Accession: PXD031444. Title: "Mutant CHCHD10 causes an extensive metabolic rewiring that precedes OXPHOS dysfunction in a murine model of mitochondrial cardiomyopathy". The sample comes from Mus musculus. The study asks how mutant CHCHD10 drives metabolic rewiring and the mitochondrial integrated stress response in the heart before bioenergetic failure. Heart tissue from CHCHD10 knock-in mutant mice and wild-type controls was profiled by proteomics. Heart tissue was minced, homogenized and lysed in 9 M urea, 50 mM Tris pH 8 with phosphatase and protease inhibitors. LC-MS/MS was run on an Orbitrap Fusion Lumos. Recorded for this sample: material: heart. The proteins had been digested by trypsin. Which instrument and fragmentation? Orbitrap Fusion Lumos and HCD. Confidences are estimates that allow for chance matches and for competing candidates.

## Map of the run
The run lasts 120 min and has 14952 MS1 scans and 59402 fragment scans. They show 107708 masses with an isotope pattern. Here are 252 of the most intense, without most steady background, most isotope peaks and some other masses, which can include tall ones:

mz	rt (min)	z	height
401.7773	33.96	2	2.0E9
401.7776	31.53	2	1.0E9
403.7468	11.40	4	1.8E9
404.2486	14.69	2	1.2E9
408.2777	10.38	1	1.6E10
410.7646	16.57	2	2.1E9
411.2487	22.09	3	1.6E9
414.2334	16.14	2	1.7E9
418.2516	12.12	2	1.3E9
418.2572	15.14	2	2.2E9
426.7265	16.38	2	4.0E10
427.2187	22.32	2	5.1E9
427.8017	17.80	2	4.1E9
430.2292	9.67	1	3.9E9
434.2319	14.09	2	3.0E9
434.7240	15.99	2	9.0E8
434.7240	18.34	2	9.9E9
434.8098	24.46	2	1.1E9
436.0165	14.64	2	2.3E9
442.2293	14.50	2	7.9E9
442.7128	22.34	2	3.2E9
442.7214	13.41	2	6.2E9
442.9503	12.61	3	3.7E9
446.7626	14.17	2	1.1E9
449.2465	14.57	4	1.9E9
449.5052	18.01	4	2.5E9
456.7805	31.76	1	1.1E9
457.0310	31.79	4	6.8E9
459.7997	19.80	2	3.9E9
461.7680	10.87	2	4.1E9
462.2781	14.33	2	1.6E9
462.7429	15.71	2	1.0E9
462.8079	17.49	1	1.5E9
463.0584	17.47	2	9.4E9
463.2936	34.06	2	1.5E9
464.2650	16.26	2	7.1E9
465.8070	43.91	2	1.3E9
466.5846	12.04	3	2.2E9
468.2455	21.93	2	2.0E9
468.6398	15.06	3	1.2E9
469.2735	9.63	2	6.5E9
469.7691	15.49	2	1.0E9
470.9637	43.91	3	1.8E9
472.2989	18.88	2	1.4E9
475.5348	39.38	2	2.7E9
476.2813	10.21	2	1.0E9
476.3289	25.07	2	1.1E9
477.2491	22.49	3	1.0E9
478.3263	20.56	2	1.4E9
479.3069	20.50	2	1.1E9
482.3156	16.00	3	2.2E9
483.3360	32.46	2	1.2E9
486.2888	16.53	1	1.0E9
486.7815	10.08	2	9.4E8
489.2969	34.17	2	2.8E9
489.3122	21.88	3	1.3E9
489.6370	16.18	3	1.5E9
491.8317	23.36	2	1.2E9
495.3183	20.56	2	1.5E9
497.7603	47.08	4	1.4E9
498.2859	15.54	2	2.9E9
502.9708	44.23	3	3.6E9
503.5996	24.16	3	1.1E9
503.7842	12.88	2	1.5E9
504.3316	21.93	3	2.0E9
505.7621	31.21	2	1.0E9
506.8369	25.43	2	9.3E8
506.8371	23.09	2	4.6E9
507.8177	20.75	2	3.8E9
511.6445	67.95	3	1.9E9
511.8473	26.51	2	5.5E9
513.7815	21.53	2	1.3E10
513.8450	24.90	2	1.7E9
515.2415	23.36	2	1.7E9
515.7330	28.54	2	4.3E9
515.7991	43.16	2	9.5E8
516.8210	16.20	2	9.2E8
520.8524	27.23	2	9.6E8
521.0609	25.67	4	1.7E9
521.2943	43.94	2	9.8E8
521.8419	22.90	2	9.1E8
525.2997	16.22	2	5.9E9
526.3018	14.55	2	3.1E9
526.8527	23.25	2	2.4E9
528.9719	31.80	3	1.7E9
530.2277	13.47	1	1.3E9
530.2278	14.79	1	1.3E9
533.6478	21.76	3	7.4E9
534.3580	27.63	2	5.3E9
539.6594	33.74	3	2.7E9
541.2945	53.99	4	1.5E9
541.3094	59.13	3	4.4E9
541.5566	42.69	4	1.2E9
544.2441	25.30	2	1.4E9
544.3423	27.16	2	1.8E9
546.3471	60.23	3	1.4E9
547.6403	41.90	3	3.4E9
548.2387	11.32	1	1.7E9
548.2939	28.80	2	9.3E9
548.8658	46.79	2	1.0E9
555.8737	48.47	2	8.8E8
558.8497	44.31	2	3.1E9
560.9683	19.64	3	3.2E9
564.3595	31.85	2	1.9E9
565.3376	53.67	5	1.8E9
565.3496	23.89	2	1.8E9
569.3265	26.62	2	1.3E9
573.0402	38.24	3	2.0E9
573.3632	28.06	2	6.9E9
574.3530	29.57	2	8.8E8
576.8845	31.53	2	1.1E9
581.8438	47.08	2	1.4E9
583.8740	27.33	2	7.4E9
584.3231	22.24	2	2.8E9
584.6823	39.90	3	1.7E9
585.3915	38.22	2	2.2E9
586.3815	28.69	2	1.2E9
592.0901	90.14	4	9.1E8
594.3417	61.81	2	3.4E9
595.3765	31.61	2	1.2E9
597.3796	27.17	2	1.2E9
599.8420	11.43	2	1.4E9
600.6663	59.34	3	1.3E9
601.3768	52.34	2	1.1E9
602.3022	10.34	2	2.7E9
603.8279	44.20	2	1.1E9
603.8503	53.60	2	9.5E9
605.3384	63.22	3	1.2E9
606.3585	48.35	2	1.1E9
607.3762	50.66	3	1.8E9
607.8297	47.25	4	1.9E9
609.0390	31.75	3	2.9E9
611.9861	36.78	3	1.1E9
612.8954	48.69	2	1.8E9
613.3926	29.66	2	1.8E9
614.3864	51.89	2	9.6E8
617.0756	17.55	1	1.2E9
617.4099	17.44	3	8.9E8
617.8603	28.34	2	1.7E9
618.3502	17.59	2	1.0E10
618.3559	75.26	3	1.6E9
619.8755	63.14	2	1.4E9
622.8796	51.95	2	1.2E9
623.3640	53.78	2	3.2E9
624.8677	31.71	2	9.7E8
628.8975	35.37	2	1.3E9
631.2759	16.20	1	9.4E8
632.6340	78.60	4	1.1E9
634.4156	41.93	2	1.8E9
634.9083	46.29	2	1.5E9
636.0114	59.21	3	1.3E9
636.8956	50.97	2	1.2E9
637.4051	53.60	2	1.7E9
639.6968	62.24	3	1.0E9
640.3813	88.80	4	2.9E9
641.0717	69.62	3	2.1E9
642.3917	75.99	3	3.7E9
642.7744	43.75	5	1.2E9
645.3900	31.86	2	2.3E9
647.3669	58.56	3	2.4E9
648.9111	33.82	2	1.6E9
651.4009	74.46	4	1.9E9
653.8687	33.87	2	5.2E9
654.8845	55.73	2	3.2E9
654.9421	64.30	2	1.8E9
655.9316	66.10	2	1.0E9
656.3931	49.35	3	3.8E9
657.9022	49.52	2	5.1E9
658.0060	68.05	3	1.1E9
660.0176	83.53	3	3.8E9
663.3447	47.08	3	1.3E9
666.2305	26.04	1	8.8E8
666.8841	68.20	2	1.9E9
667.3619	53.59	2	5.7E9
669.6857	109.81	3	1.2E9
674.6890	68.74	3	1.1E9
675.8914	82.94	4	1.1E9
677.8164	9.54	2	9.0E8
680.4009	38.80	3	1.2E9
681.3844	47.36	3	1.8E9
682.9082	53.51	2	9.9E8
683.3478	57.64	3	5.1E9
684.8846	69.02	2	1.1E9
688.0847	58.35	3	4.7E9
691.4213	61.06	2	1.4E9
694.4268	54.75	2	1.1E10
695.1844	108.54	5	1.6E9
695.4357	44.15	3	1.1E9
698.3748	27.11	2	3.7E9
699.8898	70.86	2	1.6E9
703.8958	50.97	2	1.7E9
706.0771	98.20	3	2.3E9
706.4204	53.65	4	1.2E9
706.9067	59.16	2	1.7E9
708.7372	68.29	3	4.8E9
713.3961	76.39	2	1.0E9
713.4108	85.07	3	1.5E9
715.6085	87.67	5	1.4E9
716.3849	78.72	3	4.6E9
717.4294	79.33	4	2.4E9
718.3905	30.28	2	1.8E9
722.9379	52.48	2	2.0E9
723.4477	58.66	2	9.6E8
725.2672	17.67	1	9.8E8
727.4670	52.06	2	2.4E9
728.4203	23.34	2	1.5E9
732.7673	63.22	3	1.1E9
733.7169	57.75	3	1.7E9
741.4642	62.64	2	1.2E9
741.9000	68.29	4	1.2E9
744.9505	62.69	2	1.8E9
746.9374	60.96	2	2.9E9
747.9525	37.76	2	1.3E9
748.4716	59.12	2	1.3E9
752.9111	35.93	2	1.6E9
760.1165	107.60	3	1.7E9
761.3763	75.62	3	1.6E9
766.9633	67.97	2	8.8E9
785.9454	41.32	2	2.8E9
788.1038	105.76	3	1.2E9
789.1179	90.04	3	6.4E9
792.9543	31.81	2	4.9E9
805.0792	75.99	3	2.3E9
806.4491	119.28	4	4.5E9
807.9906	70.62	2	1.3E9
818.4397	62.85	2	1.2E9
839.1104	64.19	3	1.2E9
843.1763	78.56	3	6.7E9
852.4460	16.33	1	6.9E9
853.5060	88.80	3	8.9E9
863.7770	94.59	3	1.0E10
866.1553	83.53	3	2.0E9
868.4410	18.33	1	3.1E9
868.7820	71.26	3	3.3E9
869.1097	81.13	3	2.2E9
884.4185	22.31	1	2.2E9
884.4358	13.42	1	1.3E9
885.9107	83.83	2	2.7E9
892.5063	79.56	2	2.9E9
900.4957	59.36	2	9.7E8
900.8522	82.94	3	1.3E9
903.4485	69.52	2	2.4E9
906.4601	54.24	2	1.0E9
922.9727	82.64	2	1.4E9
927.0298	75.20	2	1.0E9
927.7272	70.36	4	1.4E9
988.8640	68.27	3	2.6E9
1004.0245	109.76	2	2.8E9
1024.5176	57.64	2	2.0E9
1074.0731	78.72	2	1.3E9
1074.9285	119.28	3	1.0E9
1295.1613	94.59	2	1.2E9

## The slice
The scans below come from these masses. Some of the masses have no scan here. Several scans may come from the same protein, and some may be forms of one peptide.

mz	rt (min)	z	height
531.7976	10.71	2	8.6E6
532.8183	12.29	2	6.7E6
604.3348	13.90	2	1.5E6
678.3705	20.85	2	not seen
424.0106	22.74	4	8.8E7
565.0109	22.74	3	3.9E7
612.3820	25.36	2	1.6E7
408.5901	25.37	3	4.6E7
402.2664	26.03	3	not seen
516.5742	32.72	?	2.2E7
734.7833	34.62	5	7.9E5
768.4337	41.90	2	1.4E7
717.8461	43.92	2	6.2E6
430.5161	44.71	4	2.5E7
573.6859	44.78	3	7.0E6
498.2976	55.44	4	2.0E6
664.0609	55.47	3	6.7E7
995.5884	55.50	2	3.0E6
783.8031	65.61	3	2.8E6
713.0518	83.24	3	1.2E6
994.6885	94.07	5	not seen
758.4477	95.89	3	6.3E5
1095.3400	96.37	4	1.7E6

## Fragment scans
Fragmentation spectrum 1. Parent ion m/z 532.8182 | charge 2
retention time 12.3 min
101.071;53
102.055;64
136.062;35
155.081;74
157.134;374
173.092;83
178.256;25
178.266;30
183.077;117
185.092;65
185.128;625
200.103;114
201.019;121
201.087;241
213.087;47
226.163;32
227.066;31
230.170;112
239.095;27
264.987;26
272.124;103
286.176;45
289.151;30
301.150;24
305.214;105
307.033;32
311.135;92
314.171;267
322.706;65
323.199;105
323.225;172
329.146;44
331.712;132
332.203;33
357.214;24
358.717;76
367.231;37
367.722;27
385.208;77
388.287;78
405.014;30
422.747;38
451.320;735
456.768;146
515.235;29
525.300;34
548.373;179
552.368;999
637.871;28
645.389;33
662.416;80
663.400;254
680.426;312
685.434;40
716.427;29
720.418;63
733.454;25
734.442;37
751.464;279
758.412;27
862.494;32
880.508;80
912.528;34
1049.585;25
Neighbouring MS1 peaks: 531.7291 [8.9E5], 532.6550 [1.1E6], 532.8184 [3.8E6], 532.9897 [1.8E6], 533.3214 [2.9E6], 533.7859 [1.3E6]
ID: LAEAQTK[+304.2071]
Reliability: 98%
Source protein: Ribosome-binding protein 1 (Rrbp1, Q99PL5) (or a close relative)
Ions assigned:
  101.071 Q immonium
  102.055 E immonium
  157.134 a2
  173.092 internal AE-CO
  183.077 internal AE-H2O
  185.128 b2
  200.103 internal AQ
  201.087 internal AE
  272.124 internal AEA
  286.176 a3
  301.150 internal AQT
  305.214 intact tag
  311.135 internal EAQ-H2O
  314.171 b3
  329.146 internal EAQ
  357.214 a4
  367.231 y4-H2O(2+)
  367.722 y4-NH3(2+)
  385.208 b4
  451.320 y1
  552.368 y2
  662.416 y3-H2O
  663.400 y3-NH3
  680.426 y3
  733.454 y4-H2O
  734.442 y4-NH3
  751.464 y4
  862.494 y5-H2O
  880.508 y5

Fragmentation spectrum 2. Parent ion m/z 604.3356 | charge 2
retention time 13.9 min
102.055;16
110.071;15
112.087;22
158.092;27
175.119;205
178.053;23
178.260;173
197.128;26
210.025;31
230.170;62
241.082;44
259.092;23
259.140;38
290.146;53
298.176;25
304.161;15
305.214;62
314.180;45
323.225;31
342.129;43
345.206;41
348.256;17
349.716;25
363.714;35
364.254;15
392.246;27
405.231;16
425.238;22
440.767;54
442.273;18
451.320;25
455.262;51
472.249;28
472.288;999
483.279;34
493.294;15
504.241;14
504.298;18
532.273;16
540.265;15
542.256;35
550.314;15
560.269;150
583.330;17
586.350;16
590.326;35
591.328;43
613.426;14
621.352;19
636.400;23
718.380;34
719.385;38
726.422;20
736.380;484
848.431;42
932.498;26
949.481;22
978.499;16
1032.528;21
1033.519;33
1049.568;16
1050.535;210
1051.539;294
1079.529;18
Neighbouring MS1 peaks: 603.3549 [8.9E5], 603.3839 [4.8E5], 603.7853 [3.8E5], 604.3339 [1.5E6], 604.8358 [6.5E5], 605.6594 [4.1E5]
ID: [+304.2071]-STGADPVTR
Reliability: 99%
Source protein: Envelope protein (A0A0A0U6W1)
Ions assigned:
  112.087 R-NH3 immonium
  158.092 y1-NH3
  175.119 y1
  197.128 internal PV
  259.140 y2-NH3
  298.176 internal PVT
  305.214 intact tag
  364.254 a1
  392.246 b1
  455.262 y4-NH3
  472.288 y4
  493.294 b2
  550.314 b3
  621.352 b4
  736.380 b5
  932.498 b7

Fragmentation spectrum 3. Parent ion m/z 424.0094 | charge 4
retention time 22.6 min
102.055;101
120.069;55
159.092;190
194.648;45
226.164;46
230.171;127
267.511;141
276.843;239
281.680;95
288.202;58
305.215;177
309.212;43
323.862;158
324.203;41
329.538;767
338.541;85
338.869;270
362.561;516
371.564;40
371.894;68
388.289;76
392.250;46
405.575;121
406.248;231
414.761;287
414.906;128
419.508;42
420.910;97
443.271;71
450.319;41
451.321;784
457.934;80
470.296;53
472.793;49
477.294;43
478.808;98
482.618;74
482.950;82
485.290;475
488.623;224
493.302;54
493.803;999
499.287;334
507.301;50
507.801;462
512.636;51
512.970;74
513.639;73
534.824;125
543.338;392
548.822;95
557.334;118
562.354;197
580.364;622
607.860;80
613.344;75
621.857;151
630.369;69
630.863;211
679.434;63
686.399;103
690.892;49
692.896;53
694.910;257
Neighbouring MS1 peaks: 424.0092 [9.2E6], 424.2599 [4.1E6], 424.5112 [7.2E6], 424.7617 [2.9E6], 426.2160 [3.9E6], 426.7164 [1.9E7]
ID: [+304.2071]-RRPGGWVEK[+304.2071]
Reliability: 90%
Source protein: Sodium/potassium-transporting ATPase subunit alpha-1 (Atp1a1, Q8VDN2)
Ions assigned:
  102.055 E immonium
  159.092 W immonium
  226.164 y1(2+)
  276.843 b5(3+)
  281.680 y2-H2O(2+)
  305.215 intact tag
  309.212 b2(2+)
  338.869 b6(3+)
  371.894 b7(3+)
  406.248 b5-NH3(2+)
  414.761 b5(2+)
  414.906 b8(3+)
  419.508 p-H2O(4+)
  451.321 y1
  499.287 b6-NH3(2+)
  507.801 b6(2+)
  548.822 b7-NH3(2+)
  557.334 b7(2+)
  562.354 y2-H2O
  580.364 y2
  607.860 y8-H2O(2+)
  613.344 b8-NH3(2+)
  621.857 b8(2+)
  679.434 y3

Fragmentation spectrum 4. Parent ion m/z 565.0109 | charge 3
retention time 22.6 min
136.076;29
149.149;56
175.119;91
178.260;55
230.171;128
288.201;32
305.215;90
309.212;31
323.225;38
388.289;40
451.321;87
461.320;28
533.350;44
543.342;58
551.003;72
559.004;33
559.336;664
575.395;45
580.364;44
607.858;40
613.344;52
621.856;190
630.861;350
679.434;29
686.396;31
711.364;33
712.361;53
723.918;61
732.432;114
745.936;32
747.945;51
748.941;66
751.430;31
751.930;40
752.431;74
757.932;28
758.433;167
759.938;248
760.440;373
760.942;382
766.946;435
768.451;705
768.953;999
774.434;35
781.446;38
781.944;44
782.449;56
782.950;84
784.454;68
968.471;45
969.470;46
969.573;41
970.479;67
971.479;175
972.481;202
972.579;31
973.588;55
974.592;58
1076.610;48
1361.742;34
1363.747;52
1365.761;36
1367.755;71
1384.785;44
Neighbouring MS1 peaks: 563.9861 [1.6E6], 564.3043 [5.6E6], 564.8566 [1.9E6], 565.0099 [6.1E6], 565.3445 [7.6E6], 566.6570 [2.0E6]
The same neutral mass as scan 3, in a different charge state and at about the same time. Recurring here: that scan's b2(2+), b8(2+), y1, y2 and y3.
ID: [+304.2071]-RRPGGWVEK[+304.2071]
Reliability: 98%
Source protein: Sodium/potassium-transporting ATPase subunit alpha-1 (Atp1a1, Q8VDN2)
Ions assigned:
  305.215 intact tag
  309.212 b2(2+)
  451.321 y1
  461.320 b1
  559.004 p-H2O(3+)
  559.336 p-NH3(3+)
  580.364 y2
  607.858 y8-H2O(2+)
  613.344 b8-NH3(2+)
  621.856 b8(2+)
  679.434 y3
  1076.610 y7

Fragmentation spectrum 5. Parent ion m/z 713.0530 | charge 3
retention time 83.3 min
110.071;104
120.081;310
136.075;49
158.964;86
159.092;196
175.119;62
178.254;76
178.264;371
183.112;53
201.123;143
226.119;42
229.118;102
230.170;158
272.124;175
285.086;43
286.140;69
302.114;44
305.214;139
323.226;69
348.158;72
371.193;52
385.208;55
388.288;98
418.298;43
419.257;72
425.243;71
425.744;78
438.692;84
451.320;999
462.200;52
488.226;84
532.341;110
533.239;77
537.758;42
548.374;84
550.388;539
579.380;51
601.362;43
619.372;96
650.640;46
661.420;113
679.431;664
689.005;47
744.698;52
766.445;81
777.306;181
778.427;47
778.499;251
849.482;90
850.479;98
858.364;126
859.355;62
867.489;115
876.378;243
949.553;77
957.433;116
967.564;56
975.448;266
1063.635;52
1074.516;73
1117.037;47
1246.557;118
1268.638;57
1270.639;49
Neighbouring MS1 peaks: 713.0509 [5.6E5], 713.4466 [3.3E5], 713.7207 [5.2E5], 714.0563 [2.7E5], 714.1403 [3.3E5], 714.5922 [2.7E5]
ID: M[+15.9949]SINAEDVVVGDLVEVK[+304.2071]
Reliability: 99%
Source protein: Sodium/potassium-transporting ATPase subunit alpha-1 (Atp1a1, Q8VDN2)
Ions assigned:
  183.112 internal SI-H2O
  201.123 internal SI
  229.118 internal DL
  272.124 internal VGD
  286.140 internal GDL
  305.214 intact tag
  348.158 b3
  371.193 internal VVGD
  385.208 internal VGDL
  451.320 y1
  462.200 b4
  533.239 b5
  550.388 y2
  661.420 y3-H2O
  679.431 y3
  777.306 b7
  778.499 y4
  858.364 b8-H2O
  859.355 b8-NH3
  876.378 b8
  957.433 b9-H2O
  975.448 b9
  1063.635 y7
  1074.516 b10
  1246.557 b12

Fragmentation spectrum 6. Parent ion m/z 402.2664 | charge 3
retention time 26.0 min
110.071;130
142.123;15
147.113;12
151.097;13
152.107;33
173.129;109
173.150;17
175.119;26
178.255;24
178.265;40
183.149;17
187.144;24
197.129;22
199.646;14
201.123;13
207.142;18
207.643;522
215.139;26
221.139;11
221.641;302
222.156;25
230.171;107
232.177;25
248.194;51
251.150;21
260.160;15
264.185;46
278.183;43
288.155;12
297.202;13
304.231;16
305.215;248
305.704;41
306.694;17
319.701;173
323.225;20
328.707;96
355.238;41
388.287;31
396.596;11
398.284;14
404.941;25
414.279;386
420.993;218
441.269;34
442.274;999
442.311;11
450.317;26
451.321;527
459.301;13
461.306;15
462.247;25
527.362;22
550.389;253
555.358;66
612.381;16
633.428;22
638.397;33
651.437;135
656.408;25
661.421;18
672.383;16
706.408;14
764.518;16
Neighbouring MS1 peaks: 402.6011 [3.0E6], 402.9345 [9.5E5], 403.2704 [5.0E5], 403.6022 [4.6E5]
ID: unidentified

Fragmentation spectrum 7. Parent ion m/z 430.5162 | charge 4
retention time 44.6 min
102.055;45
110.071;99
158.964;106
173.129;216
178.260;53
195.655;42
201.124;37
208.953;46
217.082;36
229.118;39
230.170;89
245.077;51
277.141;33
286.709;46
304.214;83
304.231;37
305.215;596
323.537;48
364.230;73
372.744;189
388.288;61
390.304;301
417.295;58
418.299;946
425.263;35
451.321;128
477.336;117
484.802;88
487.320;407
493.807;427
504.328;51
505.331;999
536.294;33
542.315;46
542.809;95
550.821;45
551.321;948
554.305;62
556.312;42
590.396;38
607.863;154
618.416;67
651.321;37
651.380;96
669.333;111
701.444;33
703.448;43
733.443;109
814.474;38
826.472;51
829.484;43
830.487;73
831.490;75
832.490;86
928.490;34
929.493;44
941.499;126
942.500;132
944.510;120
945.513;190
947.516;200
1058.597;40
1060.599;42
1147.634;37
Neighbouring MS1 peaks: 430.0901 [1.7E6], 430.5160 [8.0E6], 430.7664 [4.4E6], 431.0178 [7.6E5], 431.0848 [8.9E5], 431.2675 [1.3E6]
ID: [+304.2071]-LSLDELHRK[+304.2071]
Reliability: 99%
Source protein: Sodium/potassium-transporting ATPase subunit alpha-1 (Atp1a1, Q8VDN2)
Ions assigned:
  102.055 E immonium
  110.071 H immonium
  173.129 internal SL-CO
  201.124 internal SL
  217.082 internal DE-CO
  229.118 internal LD
  245.077 internal DE
  304.214 y2(2+)
  305.215 intact tag
  364.230 y3-NH3(2+)
  372.744 y3(2+)
  390.304 a1
  418.299 b1
  451.321 y1
  477.336 a2
  484.802 y5-H2O(2+)
  487.320 b2-H2O
  493.807 y5(2+)
  505.331 b2
  536.294 internal ELHR
  542.315 y6-H2O(2+)
  542.809 y6-NH3(2+)
  551.321 y6(2+)
  590.396 y2-NH3
  607.863 y7(2+)
  618.416 b3
  651.380 y8(2+)
  733.443 b4

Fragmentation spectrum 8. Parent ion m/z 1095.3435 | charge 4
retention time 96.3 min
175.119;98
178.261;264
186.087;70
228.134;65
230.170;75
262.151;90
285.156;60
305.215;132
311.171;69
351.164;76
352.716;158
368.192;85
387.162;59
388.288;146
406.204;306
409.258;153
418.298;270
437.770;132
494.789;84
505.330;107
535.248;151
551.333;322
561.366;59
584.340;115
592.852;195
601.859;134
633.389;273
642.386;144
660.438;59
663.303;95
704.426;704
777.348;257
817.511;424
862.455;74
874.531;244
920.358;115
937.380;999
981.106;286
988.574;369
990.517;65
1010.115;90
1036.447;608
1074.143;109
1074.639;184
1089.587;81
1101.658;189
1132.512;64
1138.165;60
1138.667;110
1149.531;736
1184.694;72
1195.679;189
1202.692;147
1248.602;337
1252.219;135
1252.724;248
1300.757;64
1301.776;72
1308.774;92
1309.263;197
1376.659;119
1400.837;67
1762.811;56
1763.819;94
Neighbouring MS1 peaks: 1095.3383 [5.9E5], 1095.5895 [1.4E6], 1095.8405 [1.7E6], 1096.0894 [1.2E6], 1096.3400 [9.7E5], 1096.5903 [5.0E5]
ID: [+304.2071]-LSQALGNITVVQK[+304.2071]GEQDLISNGQQVLVC[+57.0215]NQEGSSR
Reliability: 99%
Source protein: ATP-dependent (S)-NAD(P)H-hydrate dehydratase (Naxd, Q9CZ42)
Ions assigned:
  175.119 y1
  186.087 internal GQ
  228.134 internal NI
  262.151 y2
  285.156 internal LGN
  305.215 intact tag
  387.162 internal SNGQ
  406.204 y4
  418.298 b1
  505.330 b2
  535.248 y5
  561.366 internal QK[+304.2071]
  633.389 b3
  660.438 internal VQK[+304.2071]
  663.303 y6
  704.426 b4
  777.348 y7
  817.511 b5
  874.531 b6
  920.358 y8-NH3
  937.380 y8
  981.106 b13(2+)
  988.574 b7
  1036.447 y9
  1074.143 b15(2+)
  1074.639 b15(2+) isotope
  1101.658 b8
  1132.512 y10-NH3
  1138.165 b16(2+)
  1138.667 b16(2+) isotope
  1149.531 y10
  1184.694 b9-H2O
  1195.679 b17(2+)
  1248.602 y11
  1252.219 b18(2+)
  1252.724 b18(2+) isotope
  1301.776 b10
  1308.774 b19(2+)
  1376.659 y12
  1400.837 b11
  1762.811 y16
  1763.819 y16 isotope

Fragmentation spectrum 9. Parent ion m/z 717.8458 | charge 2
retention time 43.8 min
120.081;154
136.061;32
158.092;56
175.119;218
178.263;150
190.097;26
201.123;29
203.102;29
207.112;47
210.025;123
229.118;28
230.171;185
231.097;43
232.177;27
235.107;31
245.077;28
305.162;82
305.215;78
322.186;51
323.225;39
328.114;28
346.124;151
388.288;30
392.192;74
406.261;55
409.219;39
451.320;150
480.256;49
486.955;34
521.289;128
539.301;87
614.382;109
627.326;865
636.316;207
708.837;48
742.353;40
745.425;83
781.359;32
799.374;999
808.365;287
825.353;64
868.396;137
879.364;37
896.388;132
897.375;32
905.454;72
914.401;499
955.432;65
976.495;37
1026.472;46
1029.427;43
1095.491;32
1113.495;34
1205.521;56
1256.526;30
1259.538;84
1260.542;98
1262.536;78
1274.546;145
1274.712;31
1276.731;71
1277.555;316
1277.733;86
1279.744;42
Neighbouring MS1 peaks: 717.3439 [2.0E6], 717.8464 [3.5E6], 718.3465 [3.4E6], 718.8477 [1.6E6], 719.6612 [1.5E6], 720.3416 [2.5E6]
ID: [+304.2071]-TDN[+0.9840]GDFASFR
Reliability: 99%
Source protein: Histidine-rich glycoprotein (Hrg, Q9ESB3)
Ions assigned:
  120.081 F immonium
  158.092 y1-NH3
  175.119 y1
  207.112 internal SF-CO
  235.107 internal SF
  305.162 y2-NH3
  305.215 intact tag
  322.186 y2
  392.192 y3-NH3
  406.261 b1
  409.219 y3
  480.256 y4
  521.289 b2
  627.326 y5
  636.316 b3
  708.837 p-H2O(2+)
  742.353 y6
  781.359 y7-H2O
  799.374 y7
  808.365 b5
  896.388 y8-H2O
  897.375 y8-NH3
  914.401 y8
  955.432 b6
  1026.472 b7
  1029.427 y9
  1095.491 b8-H2O
  1113.495 b8

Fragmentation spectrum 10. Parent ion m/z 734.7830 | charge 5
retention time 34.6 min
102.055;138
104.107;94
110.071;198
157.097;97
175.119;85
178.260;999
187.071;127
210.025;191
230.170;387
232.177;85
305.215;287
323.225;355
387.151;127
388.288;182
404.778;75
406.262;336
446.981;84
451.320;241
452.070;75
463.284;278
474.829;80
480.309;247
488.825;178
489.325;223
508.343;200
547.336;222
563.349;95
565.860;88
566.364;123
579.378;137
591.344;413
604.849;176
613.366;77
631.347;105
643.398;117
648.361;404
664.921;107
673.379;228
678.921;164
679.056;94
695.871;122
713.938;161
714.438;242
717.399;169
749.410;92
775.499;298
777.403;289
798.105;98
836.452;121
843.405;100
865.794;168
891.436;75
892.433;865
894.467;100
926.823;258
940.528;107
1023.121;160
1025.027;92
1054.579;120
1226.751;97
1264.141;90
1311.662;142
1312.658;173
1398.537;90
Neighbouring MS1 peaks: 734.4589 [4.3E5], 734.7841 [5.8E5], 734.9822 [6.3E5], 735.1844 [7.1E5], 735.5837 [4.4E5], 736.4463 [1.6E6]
ID: [+304.2071]-TGQGEDPSSDELDK[+304.2071]EQHDVTNATRK[+304.2071]
Reliability: 99%
Source protein: E3 UFM1-protein ligase 1 (Ufl1, Q8CCJ3)
Ions assigned:
  102.055 E immonium
  110.071 H immonium
  305.215 intact tag
  387.151 internal DPSS
  406.262 b1
  451.320 y1
  463.284 b2
  547.336 y7(2+)
  563.349 a3
  591.344 b3
  604.849 y8(2+)
  648.361 b4
  673.379 y9(2+)
  679.056 y12(3+)
  717.399 y13(3+)
  749.410 a5
  777.403 b5
  798.105 y15(3+)
  836.452 y16(3+)
  892.433 b6
  894.467 y18(3+)
  926.823 y19(3+)

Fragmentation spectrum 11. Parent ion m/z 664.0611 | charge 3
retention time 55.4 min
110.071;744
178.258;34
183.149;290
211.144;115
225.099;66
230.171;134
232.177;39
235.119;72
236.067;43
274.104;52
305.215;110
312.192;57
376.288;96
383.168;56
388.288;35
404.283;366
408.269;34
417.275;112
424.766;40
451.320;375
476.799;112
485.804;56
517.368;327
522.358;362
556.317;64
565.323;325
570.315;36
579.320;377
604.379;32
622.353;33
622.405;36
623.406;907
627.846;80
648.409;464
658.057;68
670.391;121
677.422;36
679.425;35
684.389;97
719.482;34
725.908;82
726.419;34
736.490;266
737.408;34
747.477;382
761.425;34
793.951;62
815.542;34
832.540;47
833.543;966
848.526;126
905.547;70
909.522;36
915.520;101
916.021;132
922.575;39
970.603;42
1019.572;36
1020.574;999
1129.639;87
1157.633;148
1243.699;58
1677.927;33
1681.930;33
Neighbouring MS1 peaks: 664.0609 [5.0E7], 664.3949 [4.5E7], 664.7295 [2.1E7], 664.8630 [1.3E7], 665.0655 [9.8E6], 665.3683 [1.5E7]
ID: [+304.2071]-VIMVTGDHPITAK[+304.2071]
Reliability: 99%
Source protein: Sodium/potassium-transporting ATPase subunit alpha-1 (Atp1a1, Q8VDN2) (or a close relative)
Ions assigned:
  110.071 H immonium
  183.149 internal PI-CO
  211.144 internal PI
  235.119 internal HP
  274.104 internal TGD
  305.215 intact tag
  312.192 internal PIT
  376.288 a1
  404.283 b1
  408.269 y5-H2O(2+)
  417.275 y5(2+)
  451.320 y1
  476.799 y6-H2O(2+)
  485.804 y6(2+)
  517.368 b2
  522.358 y2
  570.315 b8-H2O(2+)
  579.320 b8(2+)
  622.353 y9(2+)
  623.406 y3
  627.846 b9(2+)
  648.409 b3
  658.057 p-H2O(3+)
  684.389 b10(2+)
  719.482 a4
  725.908 b11-H2O(2+)
  736.490 y4
  737.408 y11(2+)
  747.477 b4
  761.425 b12-H2O(2+)
  793.951 y12(2+)
  833.543 y5
  848.526 b5
  905.547 b6
  970.603 y6
  1020.574 b7
  1129.639 a8
  1157.633 b8
  1243.699 y9

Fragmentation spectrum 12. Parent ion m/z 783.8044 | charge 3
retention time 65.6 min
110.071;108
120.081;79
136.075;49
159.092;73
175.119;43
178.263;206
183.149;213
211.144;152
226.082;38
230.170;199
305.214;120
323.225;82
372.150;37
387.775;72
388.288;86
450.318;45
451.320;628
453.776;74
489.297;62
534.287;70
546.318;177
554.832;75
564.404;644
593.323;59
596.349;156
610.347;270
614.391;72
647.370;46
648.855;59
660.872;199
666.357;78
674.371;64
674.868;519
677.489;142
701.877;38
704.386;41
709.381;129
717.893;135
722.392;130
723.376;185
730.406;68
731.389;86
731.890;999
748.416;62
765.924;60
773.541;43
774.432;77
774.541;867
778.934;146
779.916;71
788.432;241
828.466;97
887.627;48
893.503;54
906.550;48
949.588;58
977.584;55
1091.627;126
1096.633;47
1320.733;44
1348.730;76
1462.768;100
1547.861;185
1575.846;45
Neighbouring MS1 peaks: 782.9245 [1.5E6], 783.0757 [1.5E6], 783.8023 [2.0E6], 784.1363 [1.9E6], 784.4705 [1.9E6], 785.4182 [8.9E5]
ID: [+304.2071]-RAVFQANQENLPILK[+304.2071]
Reliability: 99%
Source protein: Sodium/potassium-transporting ATPase subunit alpha-1 (Atp1a1, Q8VDN2)
Ions assigned:
  120.081 F immonium
  183.149 internal LP-CO
  211.144 internal LP
  305.214 intact tag
  372.150 internal NQE
  387.775 y4(2+)
  451.320 y1
  453.776 b5(2+)
  489.297 b6(2+)
  546.318 b7(2+)
  564.404 y2
  610.347 b8(2+)
  614.391 b3-NH3
  666.357 b9-NH3(2+)
  674.868 b9(2+)
  677.489 y3
  723.376 b10-NH3(2+)
  731.890 b10(2+)
  774.541 y4
  779.916 b11-NH3(2+)
  788.432 b11(2+)
  887.627 y5
  893.503 b13(2+)
  906.550 b5
  949.588 a6
  977.584 b6
  1091.627 b7
  1320.733 a9
  1348.730 b9
  1462.768 b10
  1547.861 a11
  1575.846 b11

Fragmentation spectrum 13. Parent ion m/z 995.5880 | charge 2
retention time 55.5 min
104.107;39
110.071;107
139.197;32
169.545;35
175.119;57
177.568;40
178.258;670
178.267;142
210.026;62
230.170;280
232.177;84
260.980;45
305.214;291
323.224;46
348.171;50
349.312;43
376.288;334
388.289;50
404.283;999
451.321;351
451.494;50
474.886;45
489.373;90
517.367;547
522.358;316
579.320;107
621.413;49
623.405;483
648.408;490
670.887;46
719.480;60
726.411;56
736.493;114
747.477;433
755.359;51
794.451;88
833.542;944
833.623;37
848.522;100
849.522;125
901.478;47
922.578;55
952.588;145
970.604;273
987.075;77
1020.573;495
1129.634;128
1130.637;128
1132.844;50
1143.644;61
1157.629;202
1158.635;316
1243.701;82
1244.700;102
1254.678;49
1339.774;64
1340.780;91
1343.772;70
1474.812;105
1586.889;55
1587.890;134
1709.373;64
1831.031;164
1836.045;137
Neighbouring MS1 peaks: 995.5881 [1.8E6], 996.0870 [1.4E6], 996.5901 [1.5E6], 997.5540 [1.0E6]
The same neutral mass as scan 11, at another charge and at about the same time. Recurring here: that scan's b8(2+), y1, y2, y3, y4, y5, y6 and y9.
ID: [+304.2071]-VIMVTGDHPITAK[+304.2071]
Reliability: 99%
Source protein: Sodium/potassium-transporting ATPase subunit alpha-1 (Atp1a1, Q8VDN2) (or a close relative)
Ions assigned:
  110.071 H immonium
  305.214 intact tag
  376.288 a1
  404.283 b1
  451.321 y1
  489.373 a2
  517.367 b2
  522.358 y2
  579.320 b8(2+)
  623.405 y3
  648.408 b3
  719.480 a4
  736.493 y4
  747.477 b4
  833.542 y5
  848.522 b5
  952.588 y6-H2O
  970.604 y6
  987.075 p-NH3(2+)
  1020.573 b7
  1129.634 a8
  1130.637 a8 isotope
  1157.629 b8
  1243.701 y9
  1244.700 y9 isotope
  1254.678 b9
  1586.889 y12

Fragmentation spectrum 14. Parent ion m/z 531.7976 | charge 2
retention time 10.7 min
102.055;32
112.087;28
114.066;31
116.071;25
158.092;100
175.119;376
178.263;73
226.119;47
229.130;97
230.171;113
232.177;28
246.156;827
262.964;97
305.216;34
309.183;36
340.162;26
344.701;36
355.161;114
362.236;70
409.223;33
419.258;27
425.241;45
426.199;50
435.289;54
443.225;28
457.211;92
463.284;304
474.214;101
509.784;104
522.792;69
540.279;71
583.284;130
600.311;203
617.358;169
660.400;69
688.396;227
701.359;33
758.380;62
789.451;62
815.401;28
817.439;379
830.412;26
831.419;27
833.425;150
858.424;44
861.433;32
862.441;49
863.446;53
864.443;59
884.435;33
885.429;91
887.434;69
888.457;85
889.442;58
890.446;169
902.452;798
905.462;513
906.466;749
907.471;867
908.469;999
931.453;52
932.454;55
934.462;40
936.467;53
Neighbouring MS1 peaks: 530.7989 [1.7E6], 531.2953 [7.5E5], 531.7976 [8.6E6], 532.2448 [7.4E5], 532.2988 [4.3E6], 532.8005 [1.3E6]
ID: [+304.2071]-GTPGAEAR
Reliability: 99%
Source protein: Succinate dehydrogenase assembly factor 1, mitochondrial (Sdhaf1, Q3U276)
Ions assigned:
  102.055 E immonium
  112.087 R-NH3 immonium
  158.092 y1-NH3
  175.119 y1
  226.119 internal PGA
  229.130 y2-NH3
  246.156 y2
  305.216 intact tag
  355.161 internal PGAE
  362.236 b1
  426.199 internal PGAEA
  435.289 a2
  463.284 b2
  522.792 p-H2O(2+)
  583.284 y6-NH3
  600.311 y6
  617.358 b4
  660.400 a5
  688.396 b5
  701.359 y7
  817.439 b6

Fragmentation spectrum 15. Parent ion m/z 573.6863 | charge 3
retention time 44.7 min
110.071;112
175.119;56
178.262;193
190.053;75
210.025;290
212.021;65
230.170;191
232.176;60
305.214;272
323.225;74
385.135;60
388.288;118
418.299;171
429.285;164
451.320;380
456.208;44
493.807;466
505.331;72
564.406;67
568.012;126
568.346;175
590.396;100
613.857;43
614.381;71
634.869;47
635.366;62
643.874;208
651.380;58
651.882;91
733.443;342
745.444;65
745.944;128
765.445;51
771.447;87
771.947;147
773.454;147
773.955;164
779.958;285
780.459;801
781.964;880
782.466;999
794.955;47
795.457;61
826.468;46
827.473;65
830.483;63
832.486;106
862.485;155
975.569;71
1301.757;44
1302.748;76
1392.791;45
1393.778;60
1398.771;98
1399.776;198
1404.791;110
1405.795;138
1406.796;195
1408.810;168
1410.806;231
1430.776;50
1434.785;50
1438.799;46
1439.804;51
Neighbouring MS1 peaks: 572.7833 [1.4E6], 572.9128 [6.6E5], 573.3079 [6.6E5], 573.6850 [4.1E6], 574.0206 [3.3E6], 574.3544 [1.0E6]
The same neutral mass as scan 7, at another charge and at about the same time. Shared peaks include that scan's b1, b2, b4, y1, y5(2+) and y8(2+).
ID: [+304.2071]-LSLDELHRK[+304.2071]
Reliability: 99%
Source protein: Sodium/potassium-transporting ATPase subunit alpha-1 (Atp1a1, Q8VDN2)
Ions assigned:
  110.071 H immonium
  305.214 intact tag
  418.299 b1
  429.285 y4(2+)
  451.320 y1
  493.807 y5(2+)
  505.331 b2
  568.012 p-NH3(3+)
  568.346 p-NH3(3+) isotope
  590.396 y2-NH3
  634.869 b8(2+)
  635.366 b8(2+) isotope
  651.380 y8(2+)
  651.882 y8(2+) isotope
  733.443 b4
  862.485 b5
  975.569 b6
  1301.757 y8

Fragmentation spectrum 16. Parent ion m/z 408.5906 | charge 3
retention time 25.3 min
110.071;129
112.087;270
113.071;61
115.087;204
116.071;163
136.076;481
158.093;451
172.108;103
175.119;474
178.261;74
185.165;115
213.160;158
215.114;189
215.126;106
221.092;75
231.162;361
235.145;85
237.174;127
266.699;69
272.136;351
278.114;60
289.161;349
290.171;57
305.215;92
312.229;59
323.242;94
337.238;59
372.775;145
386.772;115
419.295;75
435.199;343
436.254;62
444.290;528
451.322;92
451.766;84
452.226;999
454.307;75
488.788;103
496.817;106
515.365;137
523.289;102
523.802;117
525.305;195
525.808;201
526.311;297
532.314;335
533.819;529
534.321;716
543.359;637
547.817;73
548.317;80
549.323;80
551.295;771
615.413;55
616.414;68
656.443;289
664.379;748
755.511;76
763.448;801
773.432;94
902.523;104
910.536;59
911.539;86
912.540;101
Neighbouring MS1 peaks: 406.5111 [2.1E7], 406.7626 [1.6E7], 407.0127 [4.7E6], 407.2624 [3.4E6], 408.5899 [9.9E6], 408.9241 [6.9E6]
ID: [+304.2071]-RVLVYGGR
Reliability: 99%
Source protein: Dihydropteridine reductase (Qdpr, Q8BVI4)
Ions assigned:
  112.087 R-NH3 immonium
  136.076 Y immonium
  158.093 y1-NH3
  175.119 y1
  185.165 internal VL-CO
  213.160 internal VL
  215.114 y2-NH3
  221.092 internal YG
  231.162 b1(2+)
  272.136 y3-NH3
  278.114 internal YGG
  289.161 y3
  305.215 intact tag
  312.229 internal VLV
  337.238 b3(2+)
  386.772 b4(2+)
  435.199 y4-NH3
  452.226 y4
  496.817 b6(2+)
  543.359 b2-NH3
  551.295 y5
  656.443 b3-NH3
  664.379 y6
  755.511 b4-NH3
  763.448 y7

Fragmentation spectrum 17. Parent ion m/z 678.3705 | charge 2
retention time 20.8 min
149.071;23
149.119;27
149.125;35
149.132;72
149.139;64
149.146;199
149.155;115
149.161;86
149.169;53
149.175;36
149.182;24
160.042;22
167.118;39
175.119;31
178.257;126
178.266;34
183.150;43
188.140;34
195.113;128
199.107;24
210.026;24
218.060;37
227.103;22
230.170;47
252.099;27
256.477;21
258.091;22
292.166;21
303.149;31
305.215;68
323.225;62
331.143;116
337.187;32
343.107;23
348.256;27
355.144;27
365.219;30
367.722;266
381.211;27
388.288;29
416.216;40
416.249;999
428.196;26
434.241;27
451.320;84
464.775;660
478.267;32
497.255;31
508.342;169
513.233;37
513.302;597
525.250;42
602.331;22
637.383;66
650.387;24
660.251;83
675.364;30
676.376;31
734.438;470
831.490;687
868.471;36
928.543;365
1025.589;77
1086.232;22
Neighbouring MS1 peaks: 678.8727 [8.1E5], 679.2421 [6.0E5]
ID: LGC[+57.0215]PPPPEGK[+304.2071]
Reliability: 99%
Source protein: Histidine-rich glycoprotein (Hrg, Q9ESB3)
Ions assigned:
  167.118 internal PP-CO
  195.113 internal PP
  199.107 internal PE-CO
  218.060 internal GC[+57.0215]
  227.103 internal PE
  258.091 internal C[+57.0215]P
  292.166 internal PPP
  303.149 a3
  305.215 intact tag
  331.143 b3
  355.144 internal C[+57.0215]PP
  416.249 y5(2+)
  428.196 b4
  451.320 y1
  464.775 y6(2+)
  497.255 a5
  508.342 y2
  513.302 y7(2+)
  525.250 b5
  637.383 y3
  734.438 y4
  831.490 y5
  928.543 y6
  1025.589 y7

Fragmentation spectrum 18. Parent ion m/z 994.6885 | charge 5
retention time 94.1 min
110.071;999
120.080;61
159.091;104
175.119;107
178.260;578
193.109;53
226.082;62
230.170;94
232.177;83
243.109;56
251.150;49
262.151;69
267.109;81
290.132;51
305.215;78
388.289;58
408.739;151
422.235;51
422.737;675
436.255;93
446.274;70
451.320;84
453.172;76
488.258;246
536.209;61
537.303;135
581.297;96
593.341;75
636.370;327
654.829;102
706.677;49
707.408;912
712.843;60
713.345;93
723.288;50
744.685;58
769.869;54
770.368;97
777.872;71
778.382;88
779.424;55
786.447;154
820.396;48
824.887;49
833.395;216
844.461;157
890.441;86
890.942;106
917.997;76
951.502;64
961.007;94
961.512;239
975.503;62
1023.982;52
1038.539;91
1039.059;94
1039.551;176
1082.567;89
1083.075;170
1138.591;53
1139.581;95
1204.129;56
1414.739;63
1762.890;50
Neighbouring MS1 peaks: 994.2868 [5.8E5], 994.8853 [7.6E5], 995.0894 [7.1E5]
ID: [+304.2071]-MTVAHMWFDNQIHEADTTENQSGVSFDK[+304.2071]TSATWFALSR with an M+2 precursor
Reliability: 85%
Also possible: [+304.2071]-MTVAHMWFDNQIHEADTTEN[+0.9840]QSGVSFDK[+304.2071]TSATWFALSR with an M+1 precursor (confidence 10%)
Either deamidation, or the instrument picked a heavier isotope.
Source protein: Sodium/potassium-transporting ATPase subunit alpha-1 (Atp1a1, Q8VDN2)
Ions assigned, taking the likeliest candidate:
  110.071 H immonium
  120.080 F immonium
  159.091 W immonium
  175.119 y1
  243.109 internal NQ
  251.150 internal IH
  262.151 y2
  267.109 internal HE
  305.215 intact tag
  422.737 b5(2+)
  436.255 b1
  446.274 y4
  453.172 internal HEAD
  488.258 b6(2+)
  537.303 b2
  581.297 b7(2+)
  593.341 y5
  636.370 b3
  654.829 b8(2+)
  707.408 b4
  779.424 y6
  786.447 y11(2+)
  824.887 b11-NH3(2+)
  833.395 b11(2+)
  844.461 b5
  951.502 y8
  961.007 y14(2+)
  961.512 y14(2+) isotope
  975.503 b6
  1038.539 y9
  1039.059 y16(2+)
  1039.551 y9 isotope
  1082.567 y17(2+)
  1083.075 y17(2+) isotope
  1139.581 y10

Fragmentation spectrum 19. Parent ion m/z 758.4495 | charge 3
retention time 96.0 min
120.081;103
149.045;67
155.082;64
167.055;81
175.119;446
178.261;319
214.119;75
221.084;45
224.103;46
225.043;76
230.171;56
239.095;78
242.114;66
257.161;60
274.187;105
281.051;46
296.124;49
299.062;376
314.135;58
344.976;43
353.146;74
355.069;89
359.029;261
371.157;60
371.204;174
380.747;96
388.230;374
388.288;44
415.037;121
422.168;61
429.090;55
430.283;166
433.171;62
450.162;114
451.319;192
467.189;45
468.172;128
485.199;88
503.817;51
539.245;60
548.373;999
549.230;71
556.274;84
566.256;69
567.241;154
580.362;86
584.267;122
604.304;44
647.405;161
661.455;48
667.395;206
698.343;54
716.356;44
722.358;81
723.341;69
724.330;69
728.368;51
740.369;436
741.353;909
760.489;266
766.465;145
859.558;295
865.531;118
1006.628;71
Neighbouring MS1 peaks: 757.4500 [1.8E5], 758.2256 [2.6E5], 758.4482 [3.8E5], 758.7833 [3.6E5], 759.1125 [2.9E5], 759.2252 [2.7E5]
ID: [+304.2071]-LASAIVFSDTVVVSEK[+304.2071]
Reliability: 99%
Source protein: E3 UFM1-protein ligase 1 (Ufl1, Q8CCJ3)
Ions assigned:
  120.081 F immonium
  451.319 y1
  548.373 a3
  580.362 y2
  647.405 b4
  667.395 y3
  760.489 b5
  766.465 y4
  859.558 b6
  865.531 y5
  1006.628 b7

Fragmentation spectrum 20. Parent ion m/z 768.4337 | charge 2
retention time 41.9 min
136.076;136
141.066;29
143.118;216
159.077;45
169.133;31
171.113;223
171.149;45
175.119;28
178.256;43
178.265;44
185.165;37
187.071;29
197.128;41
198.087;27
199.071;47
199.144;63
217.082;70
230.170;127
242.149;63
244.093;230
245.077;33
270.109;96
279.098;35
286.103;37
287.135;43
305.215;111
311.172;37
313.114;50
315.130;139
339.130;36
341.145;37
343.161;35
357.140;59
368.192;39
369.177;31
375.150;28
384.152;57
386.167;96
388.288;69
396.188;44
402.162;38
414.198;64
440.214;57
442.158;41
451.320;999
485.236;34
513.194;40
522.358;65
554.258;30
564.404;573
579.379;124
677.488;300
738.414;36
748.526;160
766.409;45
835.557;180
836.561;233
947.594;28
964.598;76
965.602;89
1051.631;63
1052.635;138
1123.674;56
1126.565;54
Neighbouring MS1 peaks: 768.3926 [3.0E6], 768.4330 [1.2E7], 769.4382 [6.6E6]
ID: AVAGDASESALLK[+304.2071]
Reliability: 99%
Source protein: Sodium/potassium-transporting ATPase subunit alpha-1 (Atp1a1, Q8VDN2)
Ions assigned:
  141.066 internal AS-H2O
  143.118 a2
  159.077 internal AS
  171.113 b2
  187.071 internal DA
  199.071 internal SE-H2O
  217.082 internal SE
  242.149 b3
  244.093 internal AGD
  305.215 intact tag
  315.130 internal AGDA
  343.161 internal VAGD
  375.150 internal ASES
  396.188 b5-H2O
  414.198 b5
  451.320 y1
  485.236 b6
  554.258 b7-H2O
  564.404 y2
  677.488 y3
  748.526 y4
  835.557 y5
  964.598 y6
  965.602 y6 isotope
  1051.631 y7

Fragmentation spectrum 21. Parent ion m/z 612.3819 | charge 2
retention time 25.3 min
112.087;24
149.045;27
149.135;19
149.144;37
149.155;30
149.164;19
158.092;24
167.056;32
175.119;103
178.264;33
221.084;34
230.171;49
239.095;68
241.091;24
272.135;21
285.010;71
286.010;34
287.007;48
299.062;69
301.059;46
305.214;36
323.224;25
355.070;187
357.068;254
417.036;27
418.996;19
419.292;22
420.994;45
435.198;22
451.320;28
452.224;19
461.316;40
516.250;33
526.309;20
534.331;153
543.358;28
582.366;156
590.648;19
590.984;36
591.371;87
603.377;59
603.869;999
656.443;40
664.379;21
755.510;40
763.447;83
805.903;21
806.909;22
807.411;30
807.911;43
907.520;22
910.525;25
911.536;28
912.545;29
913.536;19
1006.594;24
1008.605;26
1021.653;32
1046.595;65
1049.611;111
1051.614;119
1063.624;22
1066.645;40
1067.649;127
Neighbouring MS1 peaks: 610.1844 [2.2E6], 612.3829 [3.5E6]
Same neutral mass as scan 16, at another charge and at about the same time. Recurring here: that scan's y1, y4, y6 and y7.
ID: [+304.2071]-RVLVYGGR
Reliability: 98%
Source protein: Dihydropteridine reductase (Qdpr, Q8BVI4)
Ions assigned:
  112.087 R-NH3 immonium
  158.092 y1-NH3
  175.119 y1
  272.135 y3-NH3
  305.214 intact tag
  435.198 y4-NH3
  452.224 y4
  461.316 b1
  543.358 b2-NH3
  603.377 p-H2O(2+)
  603.869 p-NH3(2+)
  656.443 b3-NH3
  664.379 y6
  755.510 b4-NH3
  763.447 y7

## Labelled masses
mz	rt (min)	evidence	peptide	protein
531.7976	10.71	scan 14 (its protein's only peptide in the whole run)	[+304.2071]-GTPGAEAR	Sdhaf1 (rests on one peptide)
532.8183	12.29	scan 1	LAEAQTK[+304.2071]	Rrbp1 (or a close relative)
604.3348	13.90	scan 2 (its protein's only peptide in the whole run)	[+304.2071]-STGADPVTR	Envelope protein (A0A0A0U6W1) (rests on one peptide)
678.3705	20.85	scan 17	LGC[+57.0215]PPPPEGK[+304.2071]	Hrg
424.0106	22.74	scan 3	[+304.2071]-RRPGGWVEK[+304.2071]	Atp1a1
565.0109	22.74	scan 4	[+304.2071]-RRPGGWVEK[+304.2071]	Atp1a1
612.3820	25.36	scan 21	[+304.2071]-RVLVYGGR	Qdpr
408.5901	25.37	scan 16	[+304.2071]-RVLVYGGR	Qdpr
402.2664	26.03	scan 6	unknown	-
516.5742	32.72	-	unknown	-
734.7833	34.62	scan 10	[+304.2071]-TGQGEDPSSDELDK[+304.2071]EQHDVTNATRK[+304.2071]	Ufl1
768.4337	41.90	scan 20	AVAGDASESALLK[+304.2071]	Atp1a1
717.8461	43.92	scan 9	[+304.2071]-TDN[+0.9840]GDFASFR	Hrg
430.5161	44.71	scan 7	[+304.2071]-LSLDELHRK[+304.2071]	Atp1a1
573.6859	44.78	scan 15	[+304.2071]-LSLDELHRK[+304.2071]	Atp1a1
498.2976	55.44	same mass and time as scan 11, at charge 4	[+304.2071]-VIMVTGDHPITAK[+304.2071]	Atp1a1 (or a close relative)
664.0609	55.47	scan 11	[+304.2071]-VIMVTGDHPITAK[+304.2071]	Atp1a1 (or a close relative)
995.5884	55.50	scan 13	[+304.2071]-VIMVTGDHPITAK[+304.2071]	Atp1a1 (or a close relative)
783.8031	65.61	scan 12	[+304.2071]-RAVFQANQENLPILK[+304.2071]	Atp1a1
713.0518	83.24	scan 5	M[+15.9949]SINAEDVVVGDLVEVK[+304.2071]	Atp1a1
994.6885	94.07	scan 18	[+304.2071]-MTVAHMWFDNQIHEADTTENQSGVSFDK[+304.2071]TSATWFALSR with an M+2 precursor	Atp1a1
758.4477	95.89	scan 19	[+304.2071]-LASAIVFSDTVVVSEK[+304.2071]	Ufl1
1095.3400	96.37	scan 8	[+304.2071]-LSQALGNITVVQK[+304.2071]GEQDLISNGQQVLVC[+57.0215]NQEGSSR	Naxd

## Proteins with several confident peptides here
- Scans 3, 4, 5, 7, 11, 12, 13, 15, 18 and 20: 7 peptides of Sodium/potassium-transporting ATPase subunit alpha-1 (Atp1a1, Q8VDN2). These scans cover residues 46-54, 178-194, 386-423, 430-444, 446-458, 613-625 and 1011-1019 of its 1023 residues. 1 of the peptides could also come from a close relative.
- Scans 9 and 17: 2 peptides of Histidine-rich glycoprotein (Hrg, Q9ESB3). These scans cover residues 165-174 and 286-295 of its 525 residues.
- Scans 10 and 19: 2 peptides of E3 UFM1-protein ligase 1 (Ufl1, Q8CCJ3). These scans cover residues 352-367 and 745-769 of its 793 residues.